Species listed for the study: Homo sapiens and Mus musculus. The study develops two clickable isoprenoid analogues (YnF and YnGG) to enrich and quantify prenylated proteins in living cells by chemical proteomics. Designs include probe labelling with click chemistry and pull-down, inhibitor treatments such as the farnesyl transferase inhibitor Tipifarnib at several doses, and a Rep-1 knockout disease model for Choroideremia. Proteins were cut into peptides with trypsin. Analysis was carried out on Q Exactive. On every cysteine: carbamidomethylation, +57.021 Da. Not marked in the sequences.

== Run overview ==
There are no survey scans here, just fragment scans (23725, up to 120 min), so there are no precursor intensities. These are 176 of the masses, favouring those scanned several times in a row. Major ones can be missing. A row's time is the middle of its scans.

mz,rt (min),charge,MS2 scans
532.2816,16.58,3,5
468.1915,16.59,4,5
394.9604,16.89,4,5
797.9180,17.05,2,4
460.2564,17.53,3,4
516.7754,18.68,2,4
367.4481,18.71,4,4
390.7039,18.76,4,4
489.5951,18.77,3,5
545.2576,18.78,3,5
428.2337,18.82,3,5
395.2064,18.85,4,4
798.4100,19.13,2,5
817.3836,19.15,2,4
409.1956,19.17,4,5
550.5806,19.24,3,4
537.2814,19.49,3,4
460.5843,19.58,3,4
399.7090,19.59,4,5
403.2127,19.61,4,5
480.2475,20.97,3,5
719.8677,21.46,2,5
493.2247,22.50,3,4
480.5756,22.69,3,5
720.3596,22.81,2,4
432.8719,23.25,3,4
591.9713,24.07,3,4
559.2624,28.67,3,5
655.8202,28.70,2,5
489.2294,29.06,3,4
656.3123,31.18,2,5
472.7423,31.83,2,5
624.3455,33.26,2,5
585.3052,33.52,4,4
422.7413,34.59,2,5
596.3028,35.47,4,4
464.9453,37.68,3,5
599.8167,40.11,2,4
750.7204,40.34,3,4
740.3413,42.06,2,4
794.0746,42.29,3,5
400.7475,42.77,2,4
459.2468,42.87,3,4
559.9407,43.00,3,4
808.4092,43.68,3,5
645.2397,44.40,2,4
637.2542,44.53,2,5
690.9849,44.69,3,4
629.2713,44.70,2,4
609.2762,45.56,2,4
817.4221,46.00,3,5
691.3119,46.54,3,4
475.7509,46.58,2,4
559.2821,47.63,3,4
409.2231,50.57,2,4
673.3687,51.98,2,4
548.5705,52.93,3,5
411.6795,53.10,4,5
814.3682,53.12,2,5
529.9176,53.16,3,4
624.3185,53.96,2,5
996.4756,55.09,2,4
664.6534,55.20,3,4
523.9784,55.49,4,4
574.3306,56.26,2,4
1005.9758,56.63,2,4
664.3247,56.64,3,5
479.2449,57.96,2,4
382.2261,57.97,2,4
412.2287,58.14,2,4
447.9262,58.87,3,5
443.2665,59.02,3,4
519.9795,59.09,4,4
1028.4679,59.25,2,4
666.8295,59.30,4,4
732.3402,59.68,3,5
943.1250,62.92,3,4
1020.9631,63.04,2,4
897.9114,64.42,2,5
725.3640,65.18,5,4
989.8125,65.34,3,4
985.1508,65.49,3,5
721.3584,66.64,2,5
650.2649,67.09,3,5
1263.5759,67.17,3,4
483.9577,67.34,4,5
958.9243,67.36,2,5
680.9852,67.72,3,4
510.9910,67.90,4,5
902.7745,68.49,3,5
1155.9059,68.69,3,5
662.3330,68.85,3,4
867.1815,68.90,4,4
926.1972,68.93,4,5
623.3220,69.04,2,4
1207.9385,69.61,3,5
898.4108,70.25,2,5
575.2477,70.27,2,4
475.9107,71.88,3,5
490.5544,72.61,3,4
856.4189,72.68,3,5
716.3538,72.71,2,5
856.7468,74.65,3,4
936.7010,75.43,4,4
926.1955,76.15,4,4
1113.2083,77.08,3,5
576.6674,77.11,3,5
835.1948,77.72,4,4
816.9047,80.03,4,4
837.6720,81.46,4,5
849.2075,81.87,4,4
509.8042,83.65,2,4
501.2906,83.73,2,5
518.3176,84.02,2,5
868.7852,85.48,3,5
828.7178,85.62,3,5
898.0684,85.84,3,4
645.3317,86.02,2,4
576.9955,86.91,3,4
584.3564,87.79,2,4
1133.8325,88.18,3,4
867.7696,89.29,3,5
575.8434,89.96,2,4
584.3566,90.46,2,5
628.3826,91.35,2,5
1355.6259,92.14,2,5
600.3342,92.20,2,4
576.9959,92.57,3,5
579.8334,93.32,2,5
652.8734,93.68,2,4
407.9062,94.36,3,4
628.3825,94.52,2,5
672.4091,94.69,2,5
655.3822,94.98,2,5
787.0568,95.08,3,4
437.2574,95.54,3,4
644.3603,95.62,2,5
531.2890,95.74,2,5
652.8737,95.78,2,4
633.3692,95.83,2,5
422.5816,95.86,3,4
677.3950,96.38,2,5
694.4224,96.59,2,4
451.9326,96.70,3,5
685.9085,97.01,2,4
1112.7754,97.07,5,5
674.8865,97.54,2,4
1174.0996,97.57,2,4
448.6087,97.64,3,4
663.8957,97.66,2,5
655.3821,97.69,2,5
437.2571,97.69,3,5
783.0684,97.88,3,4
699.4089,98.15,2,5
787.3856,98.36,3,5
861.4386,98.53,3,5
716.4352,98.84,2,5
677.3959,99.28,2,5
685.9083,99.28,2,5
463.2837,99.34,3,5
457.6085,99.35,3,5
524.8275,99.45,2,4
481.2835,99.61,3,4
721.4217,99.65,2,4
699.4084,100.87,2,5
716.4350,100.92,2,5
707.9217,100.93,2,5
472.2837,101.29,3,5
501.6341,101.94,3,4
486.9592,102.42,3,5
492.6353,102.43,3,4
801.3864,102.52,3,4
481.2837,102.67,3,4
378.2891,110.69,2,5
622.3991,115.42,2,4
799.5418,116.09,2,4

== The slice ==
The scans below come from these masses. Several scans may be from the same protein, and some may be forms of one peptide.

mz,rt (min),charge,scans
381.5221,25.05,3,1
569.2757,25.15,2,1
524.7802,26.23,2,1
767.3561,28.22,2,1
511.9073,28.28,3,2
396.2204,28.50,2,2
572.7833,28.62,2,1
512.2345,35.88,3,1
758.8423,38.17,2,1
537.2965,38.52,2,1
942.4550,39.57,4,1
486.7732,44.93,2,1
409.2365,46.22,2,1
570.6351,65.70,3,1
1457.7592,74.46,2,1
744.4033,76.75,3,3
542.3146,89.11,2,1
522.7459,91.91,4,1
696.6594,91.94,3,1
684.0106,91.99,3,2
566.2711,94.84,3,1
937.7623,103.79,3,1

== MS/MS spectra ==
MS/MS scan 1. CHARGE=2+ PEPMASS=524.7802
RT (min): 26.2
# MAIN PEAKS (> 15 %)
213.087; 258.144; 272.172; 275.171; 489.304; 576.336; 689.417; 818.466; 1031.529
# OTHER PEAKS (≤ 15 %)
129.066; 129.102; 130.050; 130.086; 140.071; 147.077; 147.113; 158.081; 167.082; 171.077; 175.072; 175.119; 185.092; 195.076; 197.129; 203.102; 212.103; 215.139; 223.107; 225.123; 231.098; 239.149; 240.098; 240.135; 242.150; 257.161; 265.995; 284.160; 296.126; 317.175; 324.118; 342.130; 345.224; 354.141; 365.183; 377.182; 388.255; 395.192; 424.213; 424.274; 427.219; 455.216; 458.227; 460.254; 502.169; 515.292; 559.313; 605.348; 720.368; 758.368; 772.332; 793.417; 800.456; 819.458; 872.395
Peak assignments: 129.102 (y(1)-H2O), 130.086 (y(1)-NH3), 147.113 (y(1)), 197.129 (int TI-H2O), 203.102 (a(2)), 213.087 (b(2)-H2O), 215.139 (int TI), 231.098 (b(2)), 242.150 (int IQ), 257.161 (y(2)-H2O), 258.144 (y(2)-NH3), 275.171 (y(2)), 342.130 (b(3)-H2O), 388.255 (y(3)), 455.216 (b(4)-H2O), 460.254 (y(8)++), 489.304 (y(4)), 559.313 (y(5)-NH3), 576.336 (y(5)), 689.417 (y(6)), 800.456 (y(7)-H2O), 818.466 (y(7))
Peptide call: ETEISTIQK
Probability correct: 0.99

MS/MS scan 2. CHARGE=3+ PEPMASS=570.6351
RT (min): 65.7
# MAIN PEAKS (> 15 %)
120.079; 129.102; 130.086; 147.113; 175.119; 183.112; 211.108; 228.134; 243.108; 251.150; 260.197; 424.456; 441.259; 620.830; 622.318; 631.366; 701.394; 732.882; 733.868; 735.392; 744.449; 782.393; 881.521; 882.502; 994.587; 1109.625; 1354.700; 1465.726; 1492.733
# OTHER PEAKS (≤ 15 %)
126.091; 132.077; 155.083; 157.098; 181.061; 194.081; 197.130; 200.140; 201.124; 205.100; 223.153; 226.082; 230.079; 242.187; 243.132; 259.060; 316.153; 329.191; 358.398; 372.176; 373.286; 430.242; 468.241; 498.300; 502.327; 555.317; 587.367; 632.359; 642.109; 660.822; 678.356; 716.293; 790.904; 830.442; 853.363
Peak assignments: 129.102 (y(1)-H2O), 130.086 (y(1)-NH3), 147.113 (y(1)), 200.140 (a(2)), 211.108 (b(2)-NH3), 223.153 (int LH-CO), 228.134 (b(2)), 242.187 (y(2)-H2O), 243.108 (int NQ), 243.132 (int IE), 251.150 (int LH), 260.197 (y(2)), 372.176 (int IEE), 373.286 (y(3)), 441.259 (y(7)++), 502.327 (y(4)), 555.317 (y(9)++), 620.830 (y(10)++), 631.366 (y(5)), 716.293 (b(6)), 732.882 (y(12)-H2O++), 744.449 (y(6)), 782.393 (b(13)++), 881.521 (y(7)), 994.587 (y(8)), 1109.625 (y(9)), 1354.700 (y(11)), 1465.726 (y(12)-NH3)
Peptide call: LNQNMDLHIEEILK
Probability correct: 0.99

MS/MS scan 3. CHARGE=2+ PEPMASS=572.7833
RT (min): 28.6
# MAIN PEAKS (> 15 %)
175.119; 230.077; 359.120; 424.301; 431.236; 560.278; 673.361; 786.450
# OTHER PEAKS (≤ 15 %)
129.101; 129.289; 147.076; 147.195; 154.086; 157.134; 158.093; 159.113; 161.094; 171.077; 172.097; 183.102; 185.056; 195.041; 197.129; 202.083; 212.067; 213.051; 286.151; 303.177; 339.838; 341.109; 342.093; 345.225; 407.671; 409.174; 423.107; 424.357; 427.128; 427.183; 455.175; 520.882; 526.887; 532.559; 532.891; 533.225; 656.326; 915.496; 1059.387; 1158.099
Peak assignments: 158.093 (y(1)-NH3), 175.119 (y(1)), 202.083 (a(2)), 212.067 (b(2)-H2O), 213.051 (b(2)-NH3), 230.077 (b(2)), 286.151 (y(2)-NH3), 303.177 (y(2)), 341.109 (b(3)-H2O), 342.093 (b(3)-NH3), 359.120 (b(3)), 431.236 (y(3)), 455.175 (b(4)-NH3), 560.278 (y(4)), 673.361 (y(5)), 786.450 (y(6)), 915.496 (y(7))
Peptide call: DNEIIEQQR
Probability correct: 0.99

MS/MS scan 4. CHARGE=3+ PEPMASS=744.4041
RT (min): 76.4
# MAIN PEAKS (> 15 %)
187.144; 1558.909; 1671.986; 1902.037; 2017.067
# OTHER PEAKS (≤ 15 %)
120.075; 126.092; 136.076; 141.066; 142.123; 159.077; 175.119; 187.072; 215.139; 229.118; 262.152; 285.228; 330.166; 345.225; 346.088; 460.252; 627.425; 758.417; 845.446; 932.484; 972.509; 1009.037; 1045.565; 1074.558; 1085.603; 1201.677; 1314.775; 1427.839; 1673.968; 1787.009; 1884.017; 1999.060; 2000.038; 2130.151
Peak assignments: 175.119 (y(1)), 187.144 (a(2)), 215.139 (b(2)), 229.118 (int LD), 330.166 (b(3)), 346.088 (int DN[+0.9840]D), 1009.037 (y(18)++), 1314.775 (y(12)), 1558.909 (y(14)), 1671.986 (y(15)), 1787.009 (y(16)), 1884.017 (y(17)-H2O), 1902.037 (y(17)), 1999.060 (y(18)-H2O), 2000.038 (y(18)-NH3), 2017.067 (y(18)), 2130.151 (y(19))
Peptide call: TLDN[+0.9840]DIMLIKLSSP[+15.9949]VTLNAR
Probability correct: 0.65

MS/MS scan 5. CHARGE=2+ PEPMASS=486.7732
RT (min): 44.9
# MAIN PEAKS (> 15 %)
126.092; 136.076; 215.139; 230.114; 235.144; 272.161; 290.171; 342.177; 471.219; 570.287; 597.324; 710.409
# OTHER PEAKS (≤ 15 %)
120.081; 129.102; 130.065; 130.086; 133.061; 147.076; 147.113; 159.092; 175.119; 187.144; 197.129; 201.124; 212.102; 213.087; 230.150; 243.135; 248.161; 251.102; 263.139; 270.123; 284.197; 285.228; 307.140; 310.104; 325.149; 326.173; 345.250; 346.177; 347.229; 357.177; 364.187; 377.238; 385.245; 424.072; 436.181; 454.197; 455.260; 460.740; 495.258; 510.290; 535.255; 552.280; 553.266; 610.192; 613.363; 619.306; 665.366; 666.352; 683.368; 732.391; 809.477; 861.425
Peak assignments: 129.102 (y(1)-H2O), 130.086 (y(1)-NH3), 136.076 (imm(Y)), 147.113 (y(1)), 230.150 (y(2)-H2O), 235.144 (a(2)), 248.161 (y(2)), 263.139 (b(2)), 346.177 (int LSY-H2O), 347.229 (y(3)), 364.187 (int LSY), 510.290 (y(4)), 597.324 (y(5)), 710.409 (y(6)), 809.477 (y(7))
Peptide call: YVLSYVTK
Probability correct: 0.99

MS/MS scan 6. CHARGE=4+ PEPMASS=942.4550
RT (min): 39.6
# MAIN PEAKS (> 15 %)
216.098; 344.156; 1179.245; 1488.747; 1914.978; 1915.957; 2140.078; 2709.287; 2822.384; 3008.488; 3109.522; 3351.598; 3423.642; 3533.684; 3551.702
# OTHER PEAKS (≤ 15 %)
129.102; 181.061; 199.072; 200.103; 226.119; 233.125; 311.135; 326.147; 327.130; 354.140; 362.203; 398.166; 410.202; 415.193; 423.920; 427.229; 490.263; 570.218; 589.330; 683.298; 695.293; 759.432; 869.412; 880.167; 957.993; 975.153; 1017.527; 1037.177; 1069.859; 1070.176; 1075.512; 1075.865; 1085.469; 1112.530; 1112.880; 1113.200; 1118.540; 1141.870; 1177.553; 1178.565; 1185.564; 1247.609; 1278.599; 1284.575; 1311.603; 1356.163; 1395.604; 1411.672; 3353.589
Peak assignments: 129.102 (y(1)-H2O), 199.072 (b(2)-NH3), 200.103 (int QA), 216.098 (b(2)), 226.119 (int PQ), 326.147 (b(3)-H2O), 327.130 (b(3)-NH3), 344.156 (b(3)), 354.140 (int SEH), 362.203 (y(3)), 398.166 (b(4)-NH3), 410.202 (int PQPS), 415.193 (b(4)), 427.229 (int PSNK), 490.263 (y(4)), 589.330 (y(5)), 759.432 (y(7)), 957.993 (y(19)++), 1017.527 (y(11)), 1037.177 (y(30)+++), 1075.512 (y(31)+++), 1177.553 (y(12)), 1278.599 (y(13)), 1488.747 (y(15)), 1914.978 (y(19)), 2140.078 (y(21)), 2709.287 (y(26)), 2822.384 (y(27)), 3008.488 (y(29)), 3109.522 (y(30)), 3423.642 (y(33)), 3533.684 (y(34)-H2O), 3551.702 (y(34))
Peptide call: SQQAQDTSVISEHTDPQPSNKPLTCGGGSGIVQNTK
Probability correct: 0.99

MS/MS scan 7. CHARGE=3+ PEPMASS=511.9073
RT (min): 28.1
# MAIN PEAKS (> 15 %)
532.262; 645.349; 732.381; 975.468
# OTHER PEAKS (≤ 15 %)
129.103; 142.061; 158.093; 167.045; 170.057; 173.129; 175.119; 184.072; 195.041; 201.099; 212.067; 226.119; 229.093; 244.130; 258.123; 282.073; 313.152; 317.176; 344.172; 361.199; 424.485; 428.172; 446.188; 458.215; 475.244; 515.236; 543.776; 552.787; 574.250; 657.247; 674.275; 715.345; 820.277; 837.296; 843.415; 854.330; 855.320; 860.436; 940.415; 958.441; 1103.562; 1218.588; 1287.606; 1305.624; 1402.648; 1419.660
Peak assignments: 158.093 (y(1)-NH3), 175.119 (y(1)), 201.099 (a(2)), 212.067 (b(2)-NH3), 229.093 (b(2)), 244.130 (int DK), 258.123 (y(4)-NH3++), 344.172 (y(2)-NH3), 361.199 (y(2)), 446.188 (int SDKD), 458.215 (y(3)-NH3), 475.244 (y(3)), 515.236 (y(4)-NH3), 532.262 (y(4)), 543.776 (y(9)-NH3++), 645.349 (y(5)), 657.247 (b(6)-NH3), 674.275 (b(6)), 732.381 (y(6)), 843.415 (y(7)-NH3), 860.436 (y(7)), 958.441 (y(8)-NH3), 975.468 (y(8)), 1103.562 (y(9)), 1218.588 (y(10)), 1287.606 (y(11)-H2O), 1305.624 (y(11)), 1402.648 (y(12)-NH3), 1419.660 (y(12))
Peptide call: NNSDKDQSLGNWR
Probability correct: 0.99

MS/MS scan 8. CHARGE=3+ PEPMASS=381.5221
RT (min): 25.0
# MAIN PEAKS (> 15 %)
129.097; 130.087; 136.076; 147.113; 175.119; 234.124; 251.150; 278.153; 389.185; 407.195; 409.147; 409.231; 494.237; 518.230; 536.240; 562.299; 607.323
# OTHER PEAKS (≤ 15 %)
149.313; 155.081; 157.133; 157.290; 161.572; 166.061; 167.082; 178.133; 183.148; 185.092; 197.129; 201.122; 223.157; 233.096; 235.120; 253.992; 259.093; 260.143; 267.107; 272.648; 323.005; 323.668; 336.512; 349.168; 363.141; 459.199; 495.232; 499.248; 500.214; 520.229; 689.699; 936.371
Peak assignments: 130.087 (y(1)-NH3), 147.113 (y(1)), 223.157 (a(2)), 251.150 (b(2)), 259.093 (int EE), 260.143 (y(2)-H2O), 267.107 (int HE), 278.153 (y(2)), 389.185 (y(3)-H2O), 407.195 (y(3)), 494.237 (b(4)), 518.230 (y(4)-H2O), 536.240 (y(4)), 607.323 (b(5))
Peptide call: LHENLEEMK
Probability correct: 0.98

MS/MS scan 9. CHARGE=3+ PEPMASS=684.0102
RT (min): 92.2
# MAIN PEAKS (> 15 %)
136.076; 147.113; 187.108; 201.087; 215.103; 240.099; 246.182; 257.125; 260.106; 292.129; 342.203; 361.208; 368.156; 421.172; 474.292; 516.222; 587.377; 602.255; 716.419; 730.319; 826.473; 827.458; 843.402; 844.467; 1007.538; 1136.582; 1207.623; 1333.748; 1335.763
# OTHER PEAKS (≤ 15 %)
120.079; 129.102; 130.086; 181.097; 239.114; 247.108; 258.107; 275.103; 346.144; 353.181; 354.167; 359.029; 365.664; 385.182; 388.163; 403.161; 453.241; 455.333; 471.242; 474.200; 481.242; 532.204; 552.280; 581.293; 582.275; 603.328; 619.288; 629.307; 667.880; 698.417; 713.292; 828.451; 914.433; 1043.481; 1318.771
Peak assignments: 129.102 (y(1)-H2O), 130.086 (y(1)-NH3), 136.076 (imm(Y)), 147.113 (y(1)), 187.108 (a(2)), 201.087 (int AE), 215.103 (b(2)), 240.099 (int QE-H2O), 246.182 (y(2)), 257.125 (int QQ), 258.107 (int QE), 260.106 (int MQ), 292.129 (int YQ), 342.203 (int LLD), 346.144 (b(3)), 361.208 (y(3)), 385.182 (int QQQ), 388.163 (int MQQ), 403.161 (int EYQ-H2O), 421.172 (int EYQ), 471.242 (int ELLD), 474.200 (b(4)), 474.292 (y(4)), 516.222 (int MQQQ), 587.377 (y(5)), 602.255 (b(5)), 713.292 (b(6)-NH3), 716.419 (y(6)), 730.319 (b(6)), 826.473 (y(7)-H2O), 827.458 (y(7)-NH3), 843.402 (b(7)), 914.433 (b(8)), 1007.538 (y(8)), 1043.481 (b(9)), 1136.582 (y(9)), 1207.623 (y(10))
Peptide call: DVMQQQLAEYQELLDVK
Probability correct: 0.99

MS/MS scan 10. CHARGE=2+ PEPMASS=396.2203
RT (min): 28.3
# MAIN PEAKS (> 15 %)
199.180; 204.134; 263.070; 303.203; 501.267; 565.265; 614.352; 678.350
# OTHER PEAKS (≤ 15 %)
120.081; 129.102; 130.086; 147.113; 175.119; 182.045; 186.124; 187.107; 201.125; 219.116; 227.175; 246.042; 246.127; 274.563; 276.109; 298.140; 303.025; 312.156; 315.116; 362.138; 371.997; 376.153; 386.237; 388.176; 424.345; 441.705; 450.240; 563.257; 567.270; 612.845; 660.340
Peak assignments: 129.102 (y(1)-H2O), 130.086 (y(1)-NH3), 147.113 (y(1)), 186.124 (y(2)-H2O), 187.107 (y(2)-NH3), 199.180 (a(2)), 204.134 (y(2)), 227.175 (b(2)), 263.070 (int DM[+15.9949]), 303.203 (y(3)), 362.138 (int DM[+15.9949]V), 376.153 (int LDM[+15.9949]), 386.237 (y(4)-CH4SO), 450.240 (y(4)), 501.267 (y(5)-CH4SO), 565.265 (y(5)), 614.352 (y(6)-CH4SO), 660.340 (y(6)-H2O), 678.350 (y(6))
Peptide call: LLDM[+15.9949]VGK
Probability correct: 0.99

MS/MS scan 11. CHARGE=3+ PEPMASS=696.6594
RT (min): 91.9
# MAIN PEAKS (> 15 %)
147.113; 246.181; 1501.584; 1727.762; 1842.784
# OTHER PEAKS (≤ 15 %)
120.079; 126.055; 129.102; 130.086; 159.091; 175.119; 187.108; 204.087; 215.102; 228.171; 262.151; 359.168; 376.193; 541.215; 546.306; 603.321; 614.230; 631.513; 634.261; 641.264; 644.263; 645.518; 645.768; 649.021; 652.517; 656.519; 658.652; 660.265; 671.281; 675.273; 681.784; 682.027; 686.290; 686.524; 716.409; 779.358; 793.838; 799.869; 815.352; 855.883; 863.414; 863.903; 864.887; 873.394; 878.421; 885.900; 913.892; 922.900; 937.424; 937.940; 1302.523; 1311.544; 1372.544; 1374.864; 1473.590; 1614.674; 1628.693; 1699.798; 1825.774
Peak assignments: 129.102 (y(1)-H2O), 130.086 (y(1)-NH3), 147.113 (y(1)), 187.108 (a(2)), 215.102 (b(2)), 228.171 (y(2)-H2O), 246.181 (y(2)), 716.409 (y(6)), 863.414 (y(14)-NH3++), 937.424 (y(15)++), 1372.544 (b(11)), 1473.590 (a(12)), 1501.584 (b(12)), 1614.674 (b(13)), 1727.762 (b(14)), 1825.774 (b(15)-NH3), 1842.784 (b(15))
Peptide call: DVMQQQLAEYQELLDVK, carrying a calcium ion in place of two protons (+37.947 Da) at an undetermined site
Probability correct: 0.35

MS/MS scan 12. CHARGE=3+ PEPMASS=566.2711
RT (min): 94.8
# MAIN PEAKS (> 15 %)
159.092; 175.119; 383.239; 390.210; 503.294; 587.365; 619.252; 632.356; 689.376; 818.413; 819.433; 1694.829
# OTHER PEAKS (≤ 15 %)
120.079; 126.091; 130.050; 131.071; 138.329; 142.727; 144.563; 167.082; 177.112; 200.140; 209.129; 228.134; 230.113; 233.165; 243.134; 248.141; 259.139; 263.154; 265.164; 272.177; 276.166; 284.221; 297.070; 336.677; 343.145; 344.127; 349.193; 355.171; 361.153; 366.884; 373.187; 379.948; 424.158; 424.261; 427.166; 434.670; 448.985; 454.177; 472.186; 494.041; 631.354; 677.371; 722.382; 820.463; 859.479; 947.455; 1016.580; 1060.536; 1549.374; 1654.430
Peak assignments: 120.079 (imm(F)), 159.092 (imm(W)), 175.119 (y(1)), 200.140 (int LN-CO), 228.134 (int LN), 230.113 (int TQ), 243.134 (int LE), 259.139 (y(2)-NH3), 276.166 (y(2)), 336.677 (y(5)-NH3++), 343.145 (int MTQ-H2O), 344.127 (b(3)-H2O), 361.153 (int MTQ), 373.187 (y(3)-NH3), 390.210 (y(3)), 472.186 (b(4)-H2O), 503.294 (y(4)), 619.252 (b(5)-H2O), 689.376 (y(5)), 818.413 (y(6)), 947.455 (y(7)), 1060.536 (y(8))
Peptide call: EMTQFLEEWLNTR
Probability correct: 0.99

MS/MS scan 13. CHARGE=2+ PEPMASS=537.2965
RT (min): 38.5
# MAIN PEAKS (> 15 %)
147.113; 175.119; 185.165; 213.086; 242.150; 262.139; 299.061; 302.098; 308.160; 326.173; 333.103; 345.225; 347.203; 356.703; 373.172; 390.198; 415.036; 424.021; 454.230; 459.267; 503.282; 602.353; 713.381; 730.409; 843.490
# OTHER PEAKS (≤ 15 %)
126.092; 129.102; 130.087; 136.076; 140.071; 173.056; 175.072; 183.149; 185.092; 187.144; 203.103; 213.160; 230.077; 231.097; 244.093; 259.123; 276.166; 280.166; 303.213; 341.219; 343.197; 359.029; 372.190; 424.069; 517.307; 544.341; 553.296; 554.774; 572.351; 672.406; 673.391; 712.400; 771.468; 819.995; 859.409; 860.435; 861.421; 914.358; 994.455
Peak assignments: 129.102 (y(1)-H2O), 130.087 (y(1)-NH3), 147.113 (y(1)), 185.165 (int VL-CO), 203.103 (a(2)), 213.086 (b(2)-H2O), 213.160 (int VL), 231.097 (b(2)), 242.150 (int IQ), 244.093 (int QD), 262.139 (y(2)), 326.173 (b(3)-H2O), 341.219 (int IQV), 343.197 (int TIQ), 356.703 (y(6)-H2O++), 372.190 (y(3)-H2O), 373.172 (y(3)-NH3), 390.198 (y(3)), 454.230 (b(4)-H2O), 503.282 (y(4)), 553.296 (b(5)-H2O), 602.353 (y(5)), 712.400 (y(6)-H2O), 713.381 (y(6)-NH3), 730.409 (y(6)), 843.490 (y(7))
Peptide call: ETIQVLQDK
Probability correct: 0.99

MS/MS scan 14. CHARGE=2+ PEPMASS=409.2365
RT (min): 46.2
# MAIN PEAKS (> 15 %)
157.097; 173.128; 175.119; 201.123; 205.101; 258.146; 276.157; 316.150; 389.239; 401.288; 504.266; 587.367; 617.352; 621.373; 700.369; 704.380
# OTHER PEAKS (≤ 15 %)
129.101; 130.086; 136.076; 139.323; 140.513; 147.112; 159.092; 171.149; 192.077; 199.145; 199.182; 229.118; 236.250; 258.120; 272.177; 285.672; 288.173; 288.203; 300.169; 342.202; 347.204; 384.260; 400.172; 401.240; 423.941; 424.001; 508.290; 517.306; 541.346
Peak assignments: 129.101 (y(1)-H2O), 130.086 (y(1)-NH3), 147.112 (y(1)), 173.128 (a(2)), 201.123 (b(2)), 229.118 (int LD), 258.146 (y(2)-H2O), 276.157 (y(2)), 300.169 (y(5)-H2O++), 316.150 (int SLD), 342.202 (int LDL), 389.239 (y(3)), 504.266 (y(4)), 617.352 (y(5)), 704.380 (y(6))
Peptide call: LSLDLEK
Probability correct: 0.99

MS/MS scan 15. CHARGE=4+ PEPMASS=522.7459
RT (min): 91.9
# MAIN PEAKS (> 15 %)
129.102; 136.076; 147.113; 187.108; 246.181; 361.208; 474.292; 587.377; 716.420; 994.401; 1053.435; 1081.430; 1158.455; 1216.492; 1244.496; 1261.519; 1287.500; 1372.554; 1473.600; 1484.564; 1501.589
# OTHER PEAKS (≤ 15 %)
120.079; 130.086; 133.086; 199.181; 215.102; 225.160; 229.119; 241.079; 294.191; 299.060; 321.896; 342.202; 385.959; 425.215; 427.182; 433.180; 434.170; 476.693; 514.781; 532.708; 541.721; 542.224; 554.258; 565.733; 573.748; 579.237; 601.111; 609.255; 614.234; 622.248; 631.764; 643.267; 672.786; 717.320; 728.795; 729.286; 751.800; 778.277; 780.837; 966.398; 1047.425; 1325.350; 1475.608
Against scan 9, this peptide measures about 37.95 Da heavier. The peaks in common include that scan's b(2), y(1), y(2), y(3), y(4), y(5) and y(6). Shifted by that mass: that scan's b(9) to 1081.430.
Peak assignments: 129.102 (y(1)-H2O), 130.086 (y(1)-NH3), 136.076 (imm(Y)), 147.113 (y(1)), 187.108 (a(2)), 215.102 (b(2)), 229.119 (int LD), 246.181 (y(2)), 294.191 (y(5)++), 342.202 (int LLD), 361.208 (y(3)), 474.292 (y(4)), 587.377 (y(5)), 716.420 (y(6)), 1053.435 (a(9)), 1081.430 (b(9)), 1216.492 (a(10)), 1244.496 (b(10)), 1372.554 (b(11)), 1473.600 (a(12)), 1484.564 (b(12)-NH3), 1501.589 (b(12))
Peptide call: DVMQQQLAEYQELLDVK with a calcium ion in place of two protons (+37.947 Da) (unlocalised)
Probability correct: 0.90

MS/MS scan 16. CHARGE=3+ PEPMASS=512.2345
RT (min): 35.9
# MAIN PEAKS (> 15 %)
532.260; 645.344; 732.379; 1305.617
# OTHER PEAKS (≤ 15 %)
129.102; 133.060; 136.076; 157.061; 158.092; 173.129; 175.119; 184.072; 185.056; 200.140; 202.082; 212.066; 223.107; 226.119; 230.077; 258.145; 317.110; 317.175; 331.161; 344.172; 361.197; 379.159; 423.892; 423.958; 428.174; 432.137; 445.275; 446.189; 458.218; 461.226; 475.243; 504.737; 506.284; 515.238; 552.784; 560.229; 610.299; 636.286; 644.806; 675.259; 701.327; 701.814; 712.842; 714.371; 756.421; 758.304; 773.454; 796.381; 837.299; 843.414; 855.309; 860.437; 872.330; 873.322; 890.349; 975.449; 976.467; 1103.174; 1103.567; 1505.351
Against scan 7, the neutral mass is about 0.98 Da heavier. Shared peaks include scan 7's y(3), y(4), y(5), y(6), y(7), y(8), y(9) and y(11). Shifted by that mass: that scan's b(2) to 230.077, b(6) to 675.259.
Peak assignments: 158.092 (y(1)-NH3), 175.119 (y(1)), 202.082 (a(2)), 212.066 (b(2)-H2O), 230.077 (b(2)), 258.145 (int SLG), 317.110 (b(3)), 331.161 (int SDK), 344.172 (y(2)-NH3), 361.197 (y(2)), 432.137 (b(4)), 446.189 (int N[+0.9840]SDK), 458.218 (y(3)-NH3), 475.243 (y(3)), 515.238 (y(4)-NH3), 532.260 (y(4)), 560.229 (b(5)), 644.806 (y(11)-NH3++), 645.344 (y(5)), 675.259 (b(6)), 701.814 (y(12)-H2O++), 714.371 (y(6)-H2O), 732.379 (y(6)), 843.414 (y(7)-NH3), 860.437 (y(7)), 872.330 (b(8)-H2O), 873.322 (b(8)-NH3), 890.349 (b(8)), 975.449 (y(8)), 1103.567 (y(9)), 1305.617 (y(11))
Peptide call: NN[+0.9840]SDKDQSLGNWR
Probability correct: 0.65
Other candidates: N[+0.9840]NSDKDQSLGNWR (prob. 0.30)

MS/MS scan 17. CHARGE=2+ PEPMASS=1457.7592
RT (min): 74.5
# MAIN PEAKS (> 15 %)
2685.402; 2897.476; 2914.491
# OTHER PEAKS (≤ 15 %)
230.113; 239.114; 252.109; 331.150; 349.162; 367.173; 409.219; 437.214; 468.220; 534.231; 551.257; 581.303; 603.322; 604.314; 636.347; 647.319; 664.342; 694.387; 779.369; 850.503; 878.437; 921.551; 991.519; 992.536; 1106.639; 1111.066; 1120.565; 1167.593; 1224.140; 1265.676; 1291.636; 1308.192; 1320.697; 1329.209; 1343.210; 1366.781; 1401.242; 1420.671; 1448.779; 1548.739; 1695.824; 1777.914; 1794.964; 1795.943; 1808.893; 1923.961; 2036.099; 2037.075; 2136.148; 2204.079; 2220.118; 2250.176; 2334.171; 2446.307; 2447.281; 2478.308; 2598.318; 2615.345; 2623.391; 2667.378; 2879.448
Peak assignments: 409.219 (a(4)), 437.214 (b(4)), 534.231 (b(5)-NH3), 551.257 (b(5)), 636.347 (a(6)), 647.319 (b(6)-NH3), 664.342 (b(6)), 779.369 (b(7)), 878.437 (b(8)), 991.519 (b(9)), 1106.639 (y(10)), 1120.565 (b(10)), 1291.636 (b(12)), 1308.192 (y(23)++), 1366.781 (y(12)), 1401.242 (y(25)++), 1420.671 (b(13)), 1448.779 (precursor-H2O++), 1548.739 (b(14)), 1695.824 (b(15)), 1777.914 (y(16)-NH3), 1794.964 (y(16)), 1808.893 (b(16)), 1923.961 (y(17)), 2037.075 (y(18)), 2136.148 (y(19)), 2478.308 (y(22)), 2598.318 (y(23)-NH3), 2615.345 (y(23)), 2914.491 (precursor)
Peptide call: LGEHNIN[+0.9840]VLEGNEQFIDAANIIKHPK
Probability correct: 0.99

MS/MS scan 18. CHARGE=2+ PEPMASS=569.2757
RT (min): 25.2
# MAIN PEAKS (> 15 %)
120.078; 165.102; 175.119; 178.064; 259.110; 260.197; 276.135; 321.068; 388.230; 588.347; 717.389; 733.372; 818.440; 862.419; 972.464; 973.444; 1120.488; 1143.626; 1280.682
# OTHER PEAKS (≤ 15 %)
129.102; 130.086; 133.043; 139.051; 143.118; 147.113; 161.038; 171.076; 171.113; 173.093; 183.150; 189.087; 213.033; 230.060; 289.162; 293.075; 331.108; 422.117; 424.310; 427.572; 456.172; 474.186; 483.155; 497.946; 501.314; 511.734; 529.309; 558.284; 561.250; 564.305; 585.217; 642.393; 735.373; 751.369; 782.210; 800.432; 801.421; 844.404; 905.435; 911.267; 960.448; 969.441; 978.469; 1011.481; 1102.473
Peak assignments: 129.102 (y(1)-H2O), 130.086 (y(1)-NH3), 147.113 (y(1)), 259.110 (b(2)-NH3), 260.197 (y(2)), 276.135 (b(2)), 474.186 (int ESQE), 733.372 (y(6)), 844.404 (y(7)-H2O), 862.419 (y(7)), 972.464 (y(8)-H2O)
Peptide call: FQESQEEIK
Probability correct: 0.95
Probable co-eluting peptide: CCTESLVNR (2+, m/z 569.75): 175.119 (y(1)), 289.162 (y(2)), 321.068 (b(2)), 388.230 (y(3)), 422.117 (b(3)), 501.314 (y(4)), 588.347 (y(5)), 717.389 (y(6)), 818.440 (y(7)), 978.469 (y(8))

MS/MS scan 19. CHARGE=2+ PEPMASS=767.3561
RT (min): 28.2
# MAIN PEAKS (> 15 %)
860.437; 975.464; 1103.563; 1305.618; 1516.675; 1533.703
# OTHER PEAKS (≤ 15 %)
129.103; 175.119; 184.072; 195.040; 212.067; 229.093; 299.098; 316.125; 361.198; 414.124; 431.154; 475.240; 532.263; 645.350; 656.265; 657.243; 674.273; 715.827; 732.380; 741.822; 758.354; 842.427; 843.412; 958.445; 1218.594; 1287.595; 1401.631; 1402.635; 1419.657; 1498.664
Same neutral mass as scan 7, at another charge and at about the same time. Shared peaks include that scan's y(5), y(6), y(7), y(8), y(9), y(10), y(11) and y(12).
Peak assignments: 175.119 (y(1)), 212.067 (b(2)-NH3), 229.093 (b(2)), 299.098 (b(3)-NH3), 316.125 (b(3)), 361.198 (y(2)), 414.124 (b(4)-NH3), 431.154 (b(4)), 475.240 (y(3)), 532.263 (y(4)), 645.350 (y(5)), 656.265 (b(6)-H2O), 657.243 (b(6)-NH3), 674.273 (b(6)), 732.380 (y(6)), 758.354 (precursor-H2O++), 842.427 (y(7)-H2O), 843.412 (y(7)-NH3), 860.437 (y(7)), 958.445 (y(8)-NH3), 975.464 (y(8)), 1103.563 (y(9)), 1218.594 (y(10)), 1305.618 (y(11)), 1402.635 (y(12)-NH3), 1419.657 (y(12)), 1533.703 (precursor)
Peptide call: NNSDKDQSLGNWR
Probability correct: 0.99

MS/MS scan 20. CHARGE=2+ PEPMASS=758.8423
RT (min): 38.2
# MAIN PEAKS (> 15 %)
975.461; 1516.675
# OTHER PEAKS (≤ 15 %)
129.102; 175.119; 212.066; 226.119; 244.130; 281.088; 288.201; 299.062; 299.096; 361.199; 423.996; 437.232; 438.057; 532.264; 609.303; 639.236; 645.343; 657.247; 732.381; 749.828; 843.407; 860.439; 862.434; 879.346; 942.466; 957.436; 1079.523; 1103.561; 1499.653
Peak assignments: 175.119 (y(1)), 212.066 (b(2)), 244.130 (int DK), 281.088 (b(3)-H2O), 299.096 (b(3)), 361.199 (y(2)), 532.264 (y(4)), 639.236 (b(6)-H2O), 645.343 (y(5)), 657.247 (b(6)), 732.381 (y(6)), 749.828 (precursor-H2O++), 843.407 (y(7)-NH3), 860.439 (y(7)), 975.461 (y(8)), 1103.561 (y(9)), 1516.675 (precursor)
Peptide call: N[-17.0265]NSDKDQSLGNWR
Probability correct: 0.35
Other candidates: NN[-17.0265]SDKDQSLGNWR (prob. 0.35)

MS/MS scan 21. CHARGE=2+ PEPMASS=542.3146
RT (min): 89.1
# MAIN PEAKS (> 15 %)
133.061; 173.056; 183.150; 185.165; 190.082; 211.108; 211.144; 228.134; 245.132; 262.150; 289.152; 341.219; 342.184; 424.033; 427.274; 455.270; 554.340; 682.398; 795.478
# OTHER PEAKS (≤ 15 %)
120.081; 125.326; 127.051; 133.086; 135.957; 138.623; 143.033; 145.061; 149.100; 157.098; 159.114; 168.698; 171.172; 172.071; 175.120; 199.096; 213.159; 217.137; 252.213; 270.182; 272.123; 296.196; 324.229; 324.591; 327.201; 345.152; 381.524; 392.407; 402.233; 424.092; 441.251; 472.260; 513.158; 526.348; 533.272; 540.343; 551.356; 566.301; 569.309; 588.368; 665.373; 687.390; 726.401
Peak assignments: 133.061 (y(1)), 157.098 (int VG), 172.071 (y(2)-H2O), 173.056 (y(2)-NH3), 183.150 (int IP-CO), 185.165 (int LV-CO), 190.082 (y(2)), 211.108 (b(2)-NH3), 211.144 (int IP), 213.159 (int LV), 217.137 (int IM-CO), 228.134 (b(2)), 245.132 (int IM), 270.182 (int LVG), 272.123 (y(3)-NH3), 289.152 (y(3)), 324.229 (int IPI), 341.219 (b(3)), 342.184 (int PIM), 402.233 (y(4)), 455.270 (int IPIM), 533.272 (y(5)), 551.356 (b(5)), 554.340 (int PIMLV), 665.373 (b(6)-NH3), 682.398 (b(6)), 795.478 (b(7))
Peptide call: VQIPIMLVGN
Probability correct: 0.99

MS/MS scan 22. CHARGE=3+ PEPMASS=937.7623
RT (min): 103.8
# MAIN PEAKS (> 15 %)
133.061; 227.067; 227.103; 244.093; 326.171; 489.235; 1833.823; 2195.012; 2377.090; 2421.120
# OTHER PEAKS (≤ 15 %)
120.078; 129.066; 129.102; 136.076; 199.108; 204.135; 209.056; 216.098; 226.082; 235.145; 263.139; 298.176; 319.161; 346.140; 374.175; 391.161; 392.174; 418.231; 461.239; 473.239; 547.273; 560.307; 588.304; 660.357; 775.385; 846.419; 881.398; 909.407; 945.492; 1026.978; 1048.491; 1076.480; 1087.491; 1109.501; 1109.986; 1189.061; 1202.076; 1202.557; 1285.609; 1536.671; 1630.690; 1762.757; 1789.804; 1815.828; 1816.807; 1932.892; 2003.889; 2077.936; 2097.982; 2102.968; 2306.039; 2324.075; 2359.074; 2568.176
Peak assignments: 129.102 (y(1)-H2O), 136.076 (imm(Y)), 199.108 (int PT), 204.135 (y(2)), 216.098 (a(2)), 226.082 (b(2)-H2O), 227.067 (b(2)-NH3), 227.103 (int PE), 235.145 (int VY-CO), 244.093 (b(2)), 263.139 (int VY), 298.176 (int VPT), 319.161 (y(3)), 326.171 (int PEV), 391.161 (b(3)), 418.231 (y(4)), 461.239 (int YVPT), 473.239 (int FPEV), 489.235 (int PEVY), 547.273 (y(5)), 588.304 (int PEVYV), 660.357 (y(6)), 775.385 (y(7)), 846.419 (y(8)), 945.492 (y(9)), 1048.491 (y(18)++), 1202.557 (y(21)-NH3++), 1815.828 (y(16)-H2O), 1816.807 (y(16)-NH3), 1833.823 (y(16)), 1932.892 (y(17)), 2077.936 (y(18)-H2O), 2195.012 (y(19)), 2306.039 (y(20)-H2O), 2324.075 (y(20)), 2421.120 (y(21)), 2568.176 (y(22))
Peptide call: DQFPEVYVPTVFENYVADIEVDGK with a calcium ion in place of two protons (+37.947 Da) (unlocalised)
Probability correct: 0.90

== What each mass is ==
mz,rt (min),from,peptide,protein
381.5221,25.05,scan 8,LHENLEEMK,CENPE
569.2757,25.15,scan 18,FQESQEEIK,CENPE
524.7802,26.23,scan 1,ETEISTIQK,CENPE
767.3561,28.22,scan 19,NNSDKDQSLGNWR,LMNB2
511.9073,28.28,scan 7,NNSDKDQSLGNWR,LMNB2
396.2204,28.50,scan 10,LLDM[+15.9949]VGK,RHEB
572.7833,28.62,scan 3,DNEIIEQQR,CENPE
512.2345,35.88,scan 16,NN[+0.9840]SDKDQSLGNWR (site uncertain),LMNB2
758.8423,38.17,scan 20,N[-17.0265]NSDKDQSLGNWR (only a guess),"LMNB2, if the peptide is right"
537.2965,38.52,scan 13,ETIQVLQDK,CENPE
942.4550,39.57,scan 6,SQQAQDTSVISEHTDPQPSNKPLTCGGGSGIVQNTK,CENPE
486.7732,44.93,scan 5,YVLSYVTK,CENPE
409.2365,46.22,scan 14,LSLDLEK,CENPE
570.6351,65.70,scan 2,LNQNMDLHIEEILK,CENPE
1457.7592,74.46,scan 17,LGEHNIN[+0.9840]VLEGNEQFIDAANIIKHPK,Try10
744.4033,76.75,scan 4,TLDN[+0.9840]DIMLIKLSSP[+15.9949]VTLNAR (uncertain),"Try10, if the peptide is right"
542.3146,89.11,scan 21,VQIPIMLVGN,RHEB
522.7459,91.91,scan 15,DVMQQQLAEYQELLDVK with a calcium ion in place of two protons (+37.947 Da) (unlocalised),LMNB2
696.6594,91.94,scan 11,DVMQQQLAEYQELLDVK + a calcium ion in place of two protons (+37.947 Da) (site open) (only a guess),"LMNB2, if the peptide is right"
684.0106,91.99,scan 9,DVMQQQLAEYQELLDVK,LMNB2
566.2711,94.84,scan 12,EMTQFLEEWLNTR,CENPE
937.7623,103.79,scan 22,"DQFPEVYVPTVFENYVADIEVDGK, carrying a calcium ion in place of two protons (+37.947 Da) at an undetermined site",RHOA

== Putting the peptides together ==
- Scans 1, 2, 3, 5, 6, 8, 12, 13, 14 and 18: 10 peptides of Centromere-associated protein E (CENPE, Q02224). These scans cover residues 1035-1043, 1337-1345, 1504-1512, 1877-1885, 2120-2126, 2175-2182, 2231-2244, 2267-2279, 2437-2445 and 2506-2541 of its 2701 residues.
- Scans 7, 9, 15, 16 and 19: 2 peptides of Lamin-B2 (LMNB2, Q03252). These scans cover residues 365-381 and 490-502 of its 620 residues. Scans 11 and 20 may belong here too.
- Scans 10 and 21: 2 peptides of GTP-binding protein Rheb (RHEB, Q15382). These scans cover residues 103-119 of its 184 residues.